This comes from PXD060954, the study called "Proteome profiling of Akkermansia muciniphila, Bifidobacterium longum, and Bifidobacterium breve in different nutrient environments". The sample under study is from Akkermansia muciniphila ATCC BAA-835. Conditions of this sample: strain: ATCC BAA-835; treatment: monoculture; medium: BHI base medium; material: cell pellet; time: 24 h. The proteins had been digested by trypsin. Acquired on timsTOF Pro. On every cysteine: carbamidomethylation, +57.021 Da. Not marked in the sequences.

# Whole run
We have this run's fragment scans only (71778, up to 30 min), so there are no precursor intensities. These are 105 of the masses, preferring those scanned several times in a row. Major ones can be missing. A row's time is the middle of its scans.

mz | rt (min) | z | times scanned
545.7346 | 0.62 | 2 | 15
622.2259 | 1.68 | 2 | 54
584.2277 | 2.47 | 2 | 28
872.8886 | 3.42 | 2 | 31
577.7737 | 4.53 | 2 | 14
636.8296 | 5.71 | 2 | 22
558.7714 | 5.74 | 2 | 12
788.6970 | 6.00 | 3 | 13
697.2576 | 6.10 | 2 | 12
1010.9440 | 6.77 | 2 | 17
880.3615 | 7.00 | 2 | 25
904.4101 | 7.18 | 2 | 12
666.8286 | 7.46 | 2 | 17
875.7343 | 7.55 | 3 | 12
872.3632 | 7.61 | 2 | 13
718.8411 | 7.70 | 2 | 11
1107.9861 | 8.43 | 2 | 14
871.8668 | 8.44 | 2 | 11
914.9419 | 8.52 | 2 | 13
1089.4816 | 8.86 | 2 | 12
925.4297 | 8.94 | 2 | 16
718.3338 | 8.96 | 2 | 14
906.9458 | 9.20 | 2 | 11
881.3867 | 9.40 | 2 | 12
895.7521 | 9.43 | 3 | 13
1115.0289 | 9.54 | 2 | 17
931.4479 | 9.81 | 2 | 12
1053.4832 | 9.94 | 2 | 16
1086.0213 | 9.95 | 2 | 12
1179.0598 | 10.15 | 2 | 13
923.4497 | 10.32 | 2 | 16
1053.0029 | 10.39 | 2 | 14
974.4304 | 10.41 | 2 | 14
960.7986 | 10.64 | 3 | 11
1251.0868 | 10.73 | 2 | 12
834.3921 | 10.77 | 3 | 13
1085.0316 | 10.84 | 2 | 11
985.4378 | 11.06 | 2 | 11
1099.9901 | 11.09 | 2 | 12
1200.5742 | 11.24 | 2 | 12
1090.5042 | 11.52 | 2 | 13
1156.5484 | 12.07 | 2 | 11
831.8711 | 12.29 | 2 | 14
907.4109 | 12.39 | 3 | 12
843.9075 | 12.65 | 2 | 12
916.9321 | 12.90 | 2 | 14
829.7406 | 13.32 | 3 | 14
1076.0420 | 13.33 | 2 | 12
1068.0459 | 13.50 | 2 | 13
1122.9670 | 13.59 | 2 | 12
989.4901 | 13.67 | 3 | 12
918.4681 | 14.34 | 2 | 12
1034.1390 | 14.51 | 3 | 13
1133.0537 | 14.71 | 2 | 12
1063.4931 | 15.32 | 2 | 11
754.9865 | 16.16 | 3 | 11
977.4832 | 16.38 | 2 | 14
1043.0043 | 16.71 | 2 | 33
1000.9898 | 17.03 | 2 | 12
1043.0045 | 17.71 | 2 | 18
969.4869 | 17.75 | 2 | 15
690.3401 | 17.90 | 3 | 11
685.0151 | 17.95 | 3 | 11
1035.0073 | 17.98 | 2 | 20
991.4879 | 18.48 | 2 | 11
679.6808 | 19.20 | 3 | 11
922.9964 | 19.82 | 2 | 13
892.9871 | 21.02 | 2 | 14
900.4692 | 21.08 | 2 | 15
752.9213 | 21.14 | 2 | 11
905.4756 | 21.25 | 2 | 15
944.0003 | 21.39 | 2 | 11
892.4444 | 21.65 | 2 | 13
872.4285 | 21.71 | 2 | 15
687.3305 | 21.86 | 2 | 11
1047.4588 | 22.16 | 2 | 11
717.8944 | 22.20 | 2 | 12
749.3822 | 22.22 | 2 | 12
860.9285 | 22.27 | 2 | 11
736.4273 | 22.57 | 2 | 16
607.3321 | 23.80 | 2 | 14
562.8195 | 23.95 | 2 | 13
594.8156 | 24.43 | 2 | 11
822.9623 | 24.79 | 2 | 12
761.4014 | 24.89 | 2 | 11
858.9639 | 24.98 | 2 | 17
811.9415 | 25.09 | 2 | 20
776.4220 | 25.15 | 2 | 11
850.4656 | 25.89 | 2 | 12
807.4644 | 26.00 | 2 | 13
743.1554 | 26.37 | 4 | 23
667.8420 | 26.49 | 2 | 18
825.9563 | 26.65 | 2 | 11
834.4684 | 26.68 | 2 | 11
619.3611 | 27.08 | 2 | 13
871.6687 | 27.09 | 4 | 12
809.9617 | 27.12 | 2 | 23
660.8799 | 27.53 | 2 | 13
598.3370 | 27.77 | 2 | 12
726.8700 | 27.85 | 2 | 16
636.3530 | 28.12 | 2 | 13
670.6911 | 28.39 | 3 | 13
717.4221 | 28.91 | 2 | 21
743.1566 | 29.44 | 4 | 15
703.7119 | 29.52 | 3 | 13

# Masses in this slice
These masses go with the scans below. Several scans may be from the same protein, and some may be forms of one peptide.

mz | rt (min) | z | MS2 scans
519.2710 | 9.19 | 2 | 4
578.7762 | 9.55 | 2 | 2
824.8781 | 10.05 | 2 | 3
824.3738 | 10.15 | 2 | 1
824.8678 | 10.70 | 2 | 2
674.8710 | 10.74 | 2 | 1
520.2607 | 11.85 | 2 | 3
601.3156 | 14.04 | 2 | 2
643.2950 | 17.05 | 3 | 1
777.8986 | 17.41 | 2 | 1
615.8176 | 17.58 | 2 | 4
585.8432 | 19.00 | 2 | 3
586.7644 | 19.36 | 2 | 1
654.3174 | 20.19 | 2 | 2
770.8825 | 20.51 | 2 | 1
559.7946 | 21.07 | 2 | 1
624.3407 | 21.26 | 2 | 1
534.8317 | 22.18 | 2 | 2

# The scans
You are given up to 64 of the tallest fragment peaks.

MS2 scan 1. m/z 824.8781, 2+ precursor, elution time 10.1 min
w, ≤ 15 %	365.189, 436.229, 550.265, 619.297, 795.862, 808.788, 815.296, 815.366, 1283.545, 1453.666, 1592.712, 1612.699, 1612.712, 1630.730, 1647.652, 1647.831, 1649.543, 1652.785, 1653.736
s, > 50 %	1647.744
Peaks accounted for: 365.19 -> b4 | 436.23 -> b5 | 550.27 -> b6 | 619.30 -> y5 | 795.86 -> y14^2+ | 815.37 -> precursor-H2O^2+ | 1283.55 -> y11 | 1453.67 -> y13 | 1647.74 -> precursor
Matches: {"GHAVANGCYVCAVNR picked at isotope +1": 0.90}

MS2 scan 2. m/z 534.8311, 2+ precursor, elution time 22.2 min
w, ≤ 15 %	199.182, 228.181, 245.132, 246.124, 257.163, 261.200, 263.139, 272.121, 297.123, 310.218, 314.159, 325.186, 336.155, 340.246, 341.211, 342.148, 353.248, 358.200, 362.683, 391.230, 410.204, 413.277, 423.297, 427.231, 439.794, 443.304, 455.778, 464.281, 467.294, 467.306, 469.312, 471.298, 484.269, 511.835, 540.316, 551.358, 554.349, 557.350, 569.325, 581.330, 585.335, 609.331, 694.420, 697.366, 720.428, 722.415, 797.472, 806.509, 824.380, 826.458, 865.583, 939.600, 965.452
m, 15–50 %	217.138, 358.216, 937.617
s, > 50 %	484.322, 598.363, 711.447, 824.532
Peaks accounted for: 217.14 -> a2 | 245.13 -> b2 | 257.16 -> y2-NH3 | 325.19 -> int. LNP | 358.22 -> b3 | 443.30 -> a4 | 467.29 -> y4-NH3 | 469.31 -> y8^2+ | 471.30 -> b4 | 484.32 -> y4 | 557.35 -> a5 | 585.34 -> b5 | 598.36 -> y5 | 694.42 -> y6-NH3 | 711.45 -> y6 | 824.53 -> y7 | 937.62 -> y8
Matches: {"MLLLNPIVR": 0.99}

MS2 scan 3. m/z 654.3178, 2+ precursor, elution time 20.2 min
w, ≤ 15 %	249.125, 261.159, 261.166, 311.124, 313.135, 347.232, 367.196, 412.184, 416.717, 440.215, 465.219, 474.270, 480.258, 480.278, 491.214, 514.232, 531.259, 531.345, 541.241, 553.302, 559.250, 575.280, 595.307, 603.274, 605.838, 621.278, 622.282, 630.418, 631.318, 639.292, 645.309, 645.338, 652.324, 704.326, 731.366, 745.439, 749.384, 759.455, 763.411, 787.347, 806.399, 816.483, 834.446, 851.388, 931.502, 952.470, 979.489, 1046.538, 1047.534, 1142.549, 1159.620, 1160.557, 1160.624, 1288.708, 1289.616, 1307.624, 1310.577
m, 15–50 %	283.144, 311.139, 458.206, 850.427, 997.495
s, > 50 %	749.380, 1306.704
Peaks accounted for: 283.14 -> a2 | 311.14 -> b2 | 367.20 -> y3 | 412.18 -> int. YFT | 440.22 -> int. PGDLG | 458.21 -> b3 | 480.28 -> y4 | 531.26 -> a4 | 541.24 -> b4-H2O | 559.25 -> b4 | 595.31 -> y5 | 603.27 -> int. PGDLGY | 645.31 -> precursor-H2O^2+ | 652.32 -> y6 | 731.37 -> y7-H2O | 749.38 -> y7 | 850.43 -> y8 | 979.49 -> y9-H2O | 997.50 -> y9 | 1142.55 -> y10-H2O | 1160.56 -> y10 | 1307.62 -> precursor
Matches: {"FYFTPGDLGYK": 0.99}
Probable second peptide in the scan: FLDDADVALSLK, charge 2, m/z 653.85; its peaks: 261.16 -> b2 | 491.21 -> b4 | 531.35 -> y5 | 630.42 -> y6 | 745.44 -> y7 | 816.48 -> y8 | 931.50 -> y9 | 1046.54 -> y10 | 1159.62 -> y11

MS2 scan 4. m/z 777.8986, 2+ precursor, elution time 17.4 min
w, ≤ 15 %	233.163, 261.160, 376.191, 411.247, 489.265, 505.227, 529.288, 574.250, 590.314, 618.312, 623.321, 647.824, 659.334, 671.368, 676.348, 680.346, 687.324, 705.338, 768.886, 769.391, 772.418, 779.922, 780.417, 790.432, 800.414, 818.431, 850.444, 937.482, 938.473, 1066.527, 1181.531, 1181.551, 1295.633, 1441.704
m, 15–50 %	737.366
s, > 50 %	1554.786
Peaks accounted for: 233.16 -> a2 | 261.16 -> b2 | 411.25 -> y3 | 489.27 -> b4 | 505.23 -> int. FLDE | 590.31 -> a5 | 618.31 -> b5 | 623.32 -> y5 | 647.82 -> y12^2+ | 680.35 -> y6 | 687.32 -> b6-H2O | 705.34 -> b6 | 737.37 -> y7 | 768.89 -> precursor-H2O^2+ | 769.39 -> precursor-NH3^2+ | 790.43 -> a7 | 800.41 -> b7-H2O | 818.43 -> b7 | 850.44 -> y8 | 937.48 -> y9 | 1066.53 -> y10 | 1181.55 -> y11 | 1441.70 -> y13 | 1554.79 -> precursor
Matches: {"LFLDESLGGPDHVR": 0.99}

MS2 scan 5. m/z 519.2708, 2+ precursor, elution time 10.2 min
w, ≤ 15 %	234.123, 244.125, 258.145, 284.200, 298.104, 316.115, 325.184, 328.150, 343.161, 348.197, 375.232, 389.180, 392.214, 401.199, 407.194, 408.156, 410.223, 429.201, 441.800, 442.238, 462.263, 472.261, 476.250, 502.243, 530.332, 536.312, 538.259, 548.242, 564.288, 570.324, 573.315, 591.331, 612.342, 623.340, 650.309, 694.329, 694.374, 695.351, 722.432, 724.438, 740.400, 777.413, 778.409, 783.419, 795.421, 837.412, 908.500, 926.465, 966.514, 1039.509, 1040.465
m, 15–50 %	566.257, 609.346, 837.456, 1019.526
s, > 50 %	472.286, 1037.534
Peaks accounted for: 298.10 -> b3-H2O | 316.12 -> b3 | 375.23 -> y3 | 410.22 -> y7-H2O^2+ | 429.20 -> b4 | 472.29 -> y4 | 538.26 -> a5 | 548.24 -> b5-H2O | 566.26 -> b5 | 591.33 -> y5-H2O | 609.35 -> y5 | 722.43 -> y6 | 837.46 -> y7 | 908.50 -> y8 | 1037.53 -> precursor
Matches: {"EADLHPSLR": 0.99}

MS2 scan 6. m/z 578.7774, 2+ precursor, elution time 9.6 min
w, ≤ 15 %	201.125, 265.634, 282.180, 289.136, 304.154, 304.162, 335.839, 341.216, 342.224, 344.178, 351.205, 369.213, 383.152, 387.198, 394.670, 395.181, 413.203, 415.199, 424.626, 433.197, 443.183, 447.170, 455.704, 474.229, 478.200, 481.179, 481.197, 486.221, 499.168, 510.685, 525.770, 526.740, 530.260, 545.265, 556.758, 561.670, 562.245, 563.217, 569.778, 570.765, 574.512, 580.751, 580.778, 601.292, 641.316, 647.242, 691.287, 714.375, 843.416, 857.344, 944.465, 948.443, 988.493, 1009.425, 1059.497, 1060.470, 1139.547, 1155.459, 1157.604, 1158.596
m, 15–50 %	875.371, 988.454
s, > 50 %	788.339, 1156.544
Peaks accounted for: 282.18 -> b3 | 304.16 -> y2 | 341.22 -> a4 | 351.21 -> b4-H2O | 369.21 -> b4 | 394.67 -> y6^2+ | 415.20 -> y3-H2O | 433.20 -> y3 | 486.22 -> y8-NH3^2+ | 562.25 -> y4 | 569.78 -> precursor-H2O^2+ | 691.29 -> y5 | 788.34 -> y6 | 875.37 -> y7 | 988.45 -> y8 | 1059.50 -> y9 | 1156.54 -> precursor
Matches: {"PALSPEEEER": 0.99}

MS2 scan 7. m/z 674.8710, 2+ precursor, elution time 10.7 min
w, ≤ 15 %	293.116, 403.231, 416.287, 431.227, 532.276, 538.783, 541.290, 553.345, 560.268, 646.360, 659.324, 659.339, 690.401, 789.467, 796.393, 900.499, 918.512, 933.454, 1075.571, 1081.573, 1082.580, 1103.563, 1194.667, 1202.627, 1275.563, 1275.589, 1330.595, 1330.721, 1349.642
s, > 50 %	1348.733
Peaks accounted for: 403.23 -> a4 | 416.29 -> y4 | 431.23 -> b4 | 532.28 -> a5 | 541.29 -> y9^2+ | 553.35 -> y5 | 560.27 -> b5 | 646.36 -> y11^2+ | 659.34 -> b6 | 690.40 -> y6 | 789.47 -> y7 | 796.39 -> b7 | 900.50 -> y8-H2O | 918.51 -> y8 | 933.45 -> b8 | 1075.57 -> a10 | 1081.57 -> y9 | 1082.58 -> y9 iso1 | 1103.56 -> b10 | 1194.67 -> y10 | 1202.63 -> b11 | 1348.73 -> precursor
Matches: {"GPIYEVHHGIVK": 0.99}

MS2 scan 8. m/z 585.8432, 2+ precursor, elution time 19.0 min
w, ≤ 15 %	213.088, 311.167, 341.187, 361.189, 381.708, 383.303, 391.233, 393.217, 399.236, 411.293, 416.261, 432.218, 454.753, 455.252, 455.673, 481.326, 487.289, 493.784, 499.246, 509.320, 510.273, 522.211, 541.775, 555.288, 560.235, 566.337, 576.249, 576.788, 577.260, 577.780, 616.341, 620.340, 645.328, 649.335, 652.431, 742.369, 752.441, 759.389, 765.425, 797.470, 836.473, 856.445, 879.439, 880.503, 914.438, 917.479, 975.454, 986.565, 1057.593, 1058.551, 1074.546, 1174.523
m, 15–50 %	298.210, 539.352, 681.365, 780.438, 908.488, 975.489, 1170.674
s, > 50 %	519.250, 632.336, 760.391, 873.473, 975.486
Peaks accounted for: 298.21 -> b3 | 361.19 -> y3 | 411.29 -> b4 | 432.22 -> y4 | 493.78 -> y9^2+ | 519.25 -> y5 | 539.35 -> b5 | 632.34 -> y6 | 652.43 -> b6 | 742.37 -> y7-H2O | 760.39 -> y7 | 856.45 -> y8-NH3 | 873.47 -> y8 | 908.49 -> b9-NH3 | 986.57 -> y9 | 1057.59 -> y10 | 1170.67 -> precursor
Matches: {"IALIQLSADAR": 0.99}

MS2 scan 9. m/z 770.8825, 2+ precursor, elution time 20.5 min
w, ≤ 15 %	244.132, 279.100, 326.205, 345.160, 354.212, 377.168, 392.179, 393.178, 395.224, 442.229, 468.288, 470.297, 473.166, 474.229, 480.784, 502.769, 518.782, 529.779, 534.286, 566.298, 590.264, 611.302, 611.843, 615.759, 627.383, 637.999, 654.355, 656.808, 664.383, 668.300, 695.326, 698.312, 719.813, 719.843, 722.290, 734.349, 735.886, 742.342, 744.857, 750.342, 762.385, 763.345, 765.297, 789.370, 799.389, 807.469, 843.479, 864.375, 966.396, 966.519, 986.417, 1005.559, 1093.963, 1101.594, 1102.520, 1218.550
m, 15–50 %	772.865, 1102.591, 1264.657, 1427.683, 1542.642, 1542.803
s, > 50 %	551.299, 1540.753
Peaks accounted for: 611.30 -> b6 | 627.38 -> y5 | 656.81 -> y12-H2O^2+ | 762.39 -> precursor-NH3^2+ | 1102.52 -> y10 | 1427.68 -> y13
Matches: {"LPLDGDGMDPELLR": 0.40, "something unlisted": 0.60}

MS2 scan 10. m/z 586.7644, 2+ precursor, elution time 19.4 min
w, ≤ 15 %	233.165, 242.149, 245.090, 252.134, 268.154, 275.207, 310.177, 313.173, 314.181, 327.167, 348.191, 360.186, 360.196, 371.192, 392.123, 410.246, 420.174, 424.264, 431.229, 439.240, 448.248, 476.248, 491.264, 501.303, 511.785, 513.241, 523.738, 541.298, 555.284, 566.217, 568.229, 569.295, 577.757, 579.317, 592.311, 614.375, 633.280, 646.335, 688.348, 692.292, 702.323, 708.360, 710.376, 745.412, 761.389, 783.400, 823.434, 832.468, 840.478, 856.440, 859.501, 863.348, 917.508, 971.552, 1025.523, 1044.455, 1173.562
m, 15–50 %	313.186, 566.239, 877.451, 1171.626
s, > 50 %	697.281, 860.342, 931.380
Peaks accounted for: 242.15 -> b3 | 313.19 -> b4 | 348.19 -> int. LAY | 420.17 -> y3-NH3 | 476.25 -> b5 | 566.24 -> y4 | 577.76 -> precursor-H2O^2+ | 697.28 -> y5 | 860.34 -> y6 | 931.38 -> y7 | 1044.46 -> y8
Matches: {"GALAYMEMMR": 0.99}

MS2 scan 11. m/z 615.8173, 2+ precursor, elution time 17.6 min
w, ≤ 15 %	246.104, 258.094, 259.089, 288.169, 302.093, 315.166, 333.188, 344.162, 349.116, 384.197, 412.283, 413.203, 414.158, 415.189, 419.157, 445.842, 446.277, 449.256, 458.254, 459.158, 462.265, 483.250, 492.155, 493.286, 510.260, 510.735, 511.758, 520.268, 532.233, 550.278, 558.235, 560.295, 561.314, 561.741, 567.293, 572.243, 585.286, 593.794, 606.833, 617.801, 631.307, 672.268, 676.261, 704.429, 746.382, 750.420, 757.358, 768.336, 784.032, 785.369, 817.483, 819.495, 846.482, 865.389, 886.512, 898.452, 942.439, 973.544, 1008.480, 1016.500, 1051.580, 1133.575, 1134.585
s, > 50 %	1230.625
Peaks accounted for: 258.09 -> b2 | 333.19 -> y2 | 446.28 -> y3 | 459.16 -> b4 | 558.24 -> b5 | 567.29 -> y9^2+ | 672.27 -> b6 | 768.34 -> b7-NH3 | 785.37 -> b7 | 886.51 -> y7 | 898.45 -> b8 | 973.54 -> y8 | 1133.58 -> y9 | 1230.63 -> precursor
Matches: {"PCSNVNILWK": 0.99}

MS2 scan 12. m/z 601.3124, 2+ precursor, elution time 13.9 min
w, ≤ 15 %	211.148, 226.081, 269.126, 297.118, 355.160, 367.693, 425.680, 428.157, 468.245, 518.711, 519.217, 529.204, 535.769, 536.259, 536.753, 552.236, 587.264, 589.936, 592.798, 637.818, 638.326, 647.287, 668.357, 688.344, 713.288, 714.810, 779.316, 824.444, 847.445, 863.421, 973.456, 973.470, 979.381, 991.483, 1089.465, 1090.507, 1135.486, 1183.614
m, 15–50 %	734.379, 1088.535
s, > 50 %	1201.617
Peaks accounted for: 211.15 -> b2 | 355.16 -> int. PQE | 367.69 -> y6^2+ | 468.25 -> b4 | 535.77 -> y9-H2O^2+ | 536.26 -> y9-NH3^2+ | 592.80 -> precursor-NH3^2+ | 734.38 -> y6 | 863.42 -> y7 | 973.47 -> y8-H2O | 991.48 -> y8 | 1088.54 -> y9 | 1201.62 -> precursor
Matches: {"LPQEPEYLGR": 0.90}

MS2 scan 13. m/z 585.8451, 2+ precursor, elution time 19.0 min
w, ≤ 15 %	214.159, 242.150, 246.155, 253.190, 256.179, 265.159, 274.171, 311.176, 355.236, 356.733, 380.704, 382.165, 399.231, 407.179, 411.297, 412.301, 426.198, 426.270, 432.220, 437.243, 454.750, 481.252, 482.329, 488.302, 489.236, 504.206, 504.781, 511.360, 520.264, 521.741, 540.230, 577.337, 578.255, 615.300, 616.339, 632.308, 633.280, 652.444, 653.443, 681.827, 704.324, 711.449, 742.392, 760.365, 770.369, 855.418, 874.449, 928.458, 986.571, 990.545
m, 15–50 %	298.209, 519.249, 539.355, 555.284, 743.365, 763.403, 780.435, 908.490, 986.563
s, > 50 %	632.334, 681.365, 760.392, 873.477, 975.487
The same precursor as scan 8 and at about the same time. Recurring here: scan 8's b5, b6, y4, y5, y6, y7, y8 and y9.
Peaks accounted for: 242.15 -> int. IQ | 246.16 -> y2 | 298.21 -> b3 | 355.24 -> int. LIQ | 380.70 -> y7^2+ | 411.30 -> b4 | 426.27 -> int. ALIQ | 432.22 -> y4 | 437.24 -> y8^2+ | 511.36 -> a5 | 519.25 -> y5 | 539.36 -> b5 | 577.34 -> precursor-NH3^2+ | 615.30 -> y6-NH3 | 632.33 -> y6 | 652.44 -> b6 | 742.39 -> y7-H2O | 743.37 -> y7-NH3 | 760.39 -> y7 | 873.48 -> y8 | 986.56 -> y9
Matches: {"IALIQLSADAR": 0.99}

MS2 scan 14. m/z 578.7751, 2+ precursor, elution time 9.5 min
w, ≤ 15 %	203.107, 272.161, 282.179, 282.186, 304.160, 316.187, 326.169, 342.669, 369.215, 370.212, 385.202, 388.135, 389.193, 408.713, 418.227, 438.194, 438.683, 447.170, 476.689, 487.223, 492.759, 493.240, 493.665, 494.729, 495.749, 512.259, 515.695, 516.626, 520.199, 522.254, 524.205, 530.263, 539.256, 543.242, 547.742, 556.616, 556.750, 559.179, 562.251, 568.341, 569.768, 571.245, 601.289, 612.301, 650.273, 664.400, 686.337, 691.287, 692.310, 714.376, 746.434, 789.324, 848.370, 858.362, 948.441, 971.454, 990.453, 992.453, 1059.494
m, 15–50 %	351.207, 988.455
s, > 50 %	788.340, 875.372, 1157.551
Same precursor as scan 6 and at about the same time. Shared peaks include that scan's b4, y2, y4, y5, y6, y7, y8 and y9.
Peaks accounted for: 272.16 -> int. ALS | 282.18 -> b3 | 304.16 -> y2 | 369.22 -> b4 | 388.14 -> int. EEE | 438.19 -> y7^2+ | 494.73 -> y8^2+ | 562.25 -> y4 | 569.77 -> precursor-H2O^2+ | 691.29 -> y5 | 788.34 -> y6 | 875.37 -> y7 | 988.46 -> y8 | 1059.49 -> y9
Matches: {"PALSPEEEER": 0.99}

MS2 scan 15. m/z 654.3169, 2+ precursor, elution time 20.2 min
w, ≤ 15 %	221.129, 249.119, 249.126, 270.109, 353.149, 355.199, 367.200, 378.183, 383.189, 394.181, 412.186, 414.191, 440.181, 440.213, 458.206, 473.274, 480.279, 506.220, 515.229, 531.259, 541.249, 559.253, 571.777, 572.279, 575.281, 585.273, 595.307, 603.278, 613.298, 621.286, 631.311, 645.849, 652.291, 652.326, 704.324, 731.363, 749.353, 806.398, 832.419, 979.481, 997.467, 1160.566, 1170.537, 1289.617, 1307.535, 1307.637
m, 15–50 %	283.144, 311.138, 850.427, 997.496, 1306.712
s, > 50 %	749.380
The same precursor as scan 3 and at about the same time. Shared peaks include scan 3's y3, y4, y5, y6, y7, y8, y9 and y10.
Peaks accounted for: 270.11 -> int. PGD | 283.14 -> a2 | 311.14 -> b2 | 367.20 -> y3 | 383.19 -> int. PGDL | 412.19 -> int. YFT | 440.21 -> int. PGDLG | 458.21 -> b3 | 480.28 -> y4 | 531.26 -> a4 | 559.25 -> b4 | 571.78 -> y10-H2O^2+ | 595.31 -> y5 | 603.28 -> int. PGDLGY | 652.33 -> y6 | 731.36 -> y7-H2O | 749.38 -> y7 | 832.42 -> y8-H2O | 850.43 -> y8 | 979.48 -> y9-H2O | 997.50 -> y9 | 1160.57 -> y10
Matches: {"FYFTPGDLGYK": 0.99}

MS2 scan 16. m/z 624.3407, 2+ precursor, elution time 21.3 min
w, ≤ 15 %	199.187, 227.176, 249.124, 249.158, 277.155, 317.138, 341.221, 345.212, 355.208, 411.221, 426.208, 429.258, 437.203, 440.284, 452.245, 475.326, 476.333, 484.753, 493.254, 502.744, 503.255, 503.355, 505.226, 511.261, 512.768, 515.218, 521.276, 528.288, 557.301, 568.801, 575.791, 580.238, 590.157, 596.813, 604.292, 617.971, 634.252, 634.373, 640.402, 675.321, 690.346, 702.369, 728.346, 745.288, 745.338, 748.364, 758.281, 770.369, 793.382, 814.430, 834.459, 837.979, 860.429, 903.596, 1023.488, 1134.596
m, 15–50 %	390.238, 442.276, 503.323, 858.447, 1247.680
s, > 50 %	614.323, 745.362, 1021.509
Peaks accounted for: 227.18 -> b2 | 249.16 -> int. LY-CO | 277.16 -> int. LY | 390.24 -> b3 | 442.28 -> y4 | 475.33 -> a4 | 502.74 -> y9-NH3^2+ | 503.32 -> b4 | 511.26 -> y9^2+ | 521.28 -> int. LYLM | 557.30 -> y5 | 614.32 -> y6 | 728.35 -> y7-NH3 | 745.36 -> y7 | 858.45 -> y8 | 1021.51 -> y9 | 1134.60 -> y10 | 1247.68 -> precursor
Matches: {"ILYLMGDGPLR": 0.99}

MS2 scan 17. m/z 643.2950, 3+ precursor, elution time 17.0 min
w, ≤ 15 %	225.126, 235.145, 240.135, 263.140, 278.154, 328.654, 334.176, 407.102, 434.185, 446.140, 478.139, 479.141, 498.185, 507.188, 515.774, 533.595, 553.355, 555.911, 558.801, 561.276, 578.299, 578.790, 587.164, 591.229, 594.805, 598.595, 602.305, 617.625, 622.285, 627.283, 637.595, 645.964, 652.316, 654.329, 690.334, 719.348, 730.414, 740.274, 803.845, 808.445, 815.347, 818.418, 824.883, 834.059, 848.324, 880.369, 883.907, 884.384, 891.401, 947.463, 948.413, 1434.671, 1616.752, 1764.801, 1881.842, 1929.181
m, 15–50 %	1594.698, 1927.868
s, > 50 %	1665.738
Peaks accounted for: 235.15 -> a2 | 263.14 -> b2 | 278.15 -> y2 | 334.18 -> b3 | 407.10 -> int. CMD | 478.14 -> int. ACMD | 561.28 -> y4 | 594.81 -> y9^2+ | 652.32 -> y10^2+ | 690.33 -> y5 | 740.27 -> b6 | 818.42 -> y6 | 891.40 -> b14^2+ | 947.46 -> y7 | 1434.67 -> y11 | 1594.70 -> y12 | 1665.74 -> y13 | 1764.80 -> y14 | 1927.87 -> precursor
Matches: {"YVACMDLQEKEPWMK": 0.99}

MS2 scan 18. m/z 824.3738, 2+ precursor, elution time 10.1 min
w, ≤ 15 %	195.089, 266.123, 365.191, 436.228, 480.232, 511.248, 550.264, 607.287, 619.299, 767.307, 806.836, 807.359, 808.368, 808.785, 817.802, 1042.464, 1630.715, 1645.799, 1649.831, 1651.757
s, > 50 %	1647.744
Peaks accounted for: 195.09 -> b2 | 266.12 -> b3 | 365.19 -> b4 | 436.23 -> b5 | 550.26 -> b6 | 607.29 -> b7 | 619.30 -> y5 | 767.31 -> b8 | 1647.74 -> precursor
Matches: {"GHAVANGCYVCAVNR": 0.90}

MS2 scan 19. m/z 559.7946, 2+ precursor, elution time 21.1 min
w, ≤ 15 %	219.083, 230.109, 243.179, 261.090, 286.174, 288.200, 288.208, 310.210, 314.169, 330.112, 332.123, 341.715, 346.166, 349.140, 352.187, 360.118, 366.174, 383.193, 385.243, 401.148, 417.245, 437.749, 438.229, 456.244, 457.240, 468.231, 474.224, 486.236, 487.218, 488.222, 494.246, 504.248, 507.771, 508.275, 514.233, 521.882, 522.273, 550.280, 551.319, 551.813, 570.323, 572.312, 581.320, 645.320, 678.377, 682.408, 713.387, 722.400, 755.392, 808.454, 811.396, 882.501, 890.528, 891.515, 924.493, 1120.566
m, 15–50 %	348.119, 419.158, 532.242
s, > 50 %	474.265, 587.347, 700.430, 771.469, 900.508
Peaks accounted for: 219.08 -> b2 | 261.09 -> int. ME | 288.20 -> y2 | 314.17 -> int. EAL | 330.11 -> b3-H2O | 332.12 -> int. MEA | 341.72 -> y6-H2O^2+ | 348.12 -> b3 | 401.15 -> b4-H2O | 417.25 -> y3 | 419.16 -> b4 | 457.24 -> y4-NH3 | 474.27 -> y4 | 504.25 -> a5 | 507.77 -> y9-NH3^2+ | 514.23 -> b5-H2O | 532.24 -> b5 | 570.32 -> y5-NH3 | 587.35 -> y5 | 645.32 -> b6 | 700.43 -> y6 | 771.47 -> y7 | 882.50 -> y8-H2O | 900.51 -> y8
Matches: {"SMEALLGELR": 0.99}

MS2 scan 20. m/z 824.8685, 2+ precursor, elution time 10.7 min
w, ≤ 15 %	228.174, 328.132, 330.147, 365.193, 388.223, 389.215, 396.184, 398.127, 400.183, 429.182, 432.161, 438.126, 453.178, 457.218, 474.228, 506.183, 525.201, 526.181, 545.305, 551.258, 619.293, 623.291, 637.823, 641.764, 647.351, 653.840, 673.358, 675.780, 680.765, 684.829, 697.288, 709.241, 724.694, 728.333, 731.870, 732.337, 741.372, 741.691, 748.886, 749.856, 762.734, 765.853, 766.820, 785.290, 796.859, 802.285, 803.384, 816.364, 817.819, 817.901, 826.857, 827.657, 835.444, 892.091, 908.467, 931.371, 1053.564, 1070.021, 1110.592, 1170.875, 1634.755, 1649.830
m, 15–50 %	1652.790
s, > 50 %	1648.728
Peaks accounted for: 365.19 -> b4 | 388.22 -> y3 | 551.26 -> b6 | 619.29 -> y5 | 816.36 -> precursor-NH3^2+ | 931.37 -> b9 | 1648.73 -> precursor
Matches: {"GHAVAN[Deamidated]GCYVCAVNR": 0.35, "something unlisted": 0.65}

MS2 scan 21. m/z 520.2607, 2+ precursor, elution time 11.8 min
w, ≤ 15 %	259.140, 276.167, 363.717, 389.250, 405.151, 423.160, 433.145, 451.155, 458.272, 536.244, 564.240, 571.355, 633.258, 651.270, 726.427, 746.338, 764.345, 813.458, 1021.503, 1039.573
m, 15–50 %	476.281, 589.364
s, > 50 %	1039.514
Peaks accounted for: no assignments
Matches: no reliable match

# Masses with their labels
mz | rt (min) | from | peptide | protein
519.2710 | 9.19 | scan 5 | EADLHPSLR | Transcriptional regulator, TetR family (B2UNA4)
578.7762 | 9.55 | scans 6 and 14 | PALSPEEEER | Transcriptional regulator, TetR family (B2UNA4)
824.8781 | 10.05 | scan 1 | GHAVANGCYVCAVNR picked at isotope +1 | Nitrilase/cyanide hydratase and apolipoprotein N-acyltransferase (B2UPP9)
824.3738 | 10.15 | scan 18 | GHAVANGCYVCAVNR | Nitrilase/cyanide hydratase and apolipoprotein N-acyltransferase (B2UPP9)
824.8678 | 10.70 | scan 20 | GHAVAN[Deamidated]GCYVCAVNR (only a guess) | Nitrilase/cyanide hydratase and apolipoprotein N-acyltransferase (B2UPP9), if the peptide is right
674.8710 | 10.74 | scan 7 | GPIYEVHHGIVK | DUF374 domain-containing protein (B2UM16)
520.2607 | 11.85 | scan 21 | unknown | -
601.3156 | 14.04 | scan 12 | LPQEPEYLGR | Transcriptional regulator, TetR family (B2UNA4)
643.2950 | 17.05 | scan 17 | YVACMDLQEKEPWMK | Transcriptional regulator, TetR family (B2UNA4)
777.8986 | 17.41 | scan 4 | LFLDESLGGPDHVR | Transcriptional regulator, TetR family (B2UNA4)
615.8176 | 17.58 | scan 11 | PCSNVNILWK | DUF374 domain-containing protein (B2UM16)
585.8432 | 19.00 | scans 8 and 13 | IALIQLSADAR | Nitrilase/cyanide hydratase and apolipoprotein N-acyltransferase (B2UPP9)
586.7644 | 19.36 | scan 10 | GALAYMEMMR | DUF374 domain-containing protein (B2UM16)
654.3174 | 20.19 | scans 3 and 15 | FYFTPGDLGYK | Nitrilase/cyanide hydratase and apolipoprotein N-acyltransferase (B2UPP9)
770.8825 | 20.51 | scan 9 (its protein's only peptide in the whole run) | LPLDGDGMDPELLR (only a guess) | DUF721 domain-containing protein (B2UNM0), if the peptide is right (rests on one peptide)
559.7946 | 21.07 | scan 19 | SMEALLGELR | Glycosyl transferase group 1 (B2UR18)
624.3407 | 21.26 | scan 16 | ILYLMGDGPLR | Glycosyl transferase group 1 (B2UR18)
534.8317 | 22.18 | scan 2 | MLLLNPIVR | DUF374 domain-containing protein (B2UM16)

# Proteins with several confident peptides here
- Scans 1, 3, 8, 13, 15 and 18: 3 peptides of Nitrilase/cyanide hydratase and apolipoprotein N-acyltransferase (Amuc_2118, B2UPP9). These scans cover residues 4-14, 127-137 and 201-215 of its 285 residues. Scan 20 may belong here too.
- Scans 2, 7, 10 and 11: 4 peptides of DUF374 domain-containing protein (Amuc_1640, B2UM16). These scans cover residues 1-9, 113-122, 140-151 and 185-194 of its 242 residues.
- Scans 4, 5, 6, 12, 14 and 17: 5 peptides of Transcriptional regulator, TetR family (Amuc_0377, B2UNA4). These scans cover residues 83-91, 104-117, 122-131, 179-193 and 213-222 of its 224 residues.
- Scans 16 and 19: 2 peptides of Glycosyl transferase group 1 (Amuc_1077, B2UR18). These scans cover residues 246-256 and 382-391 of its 402 residues.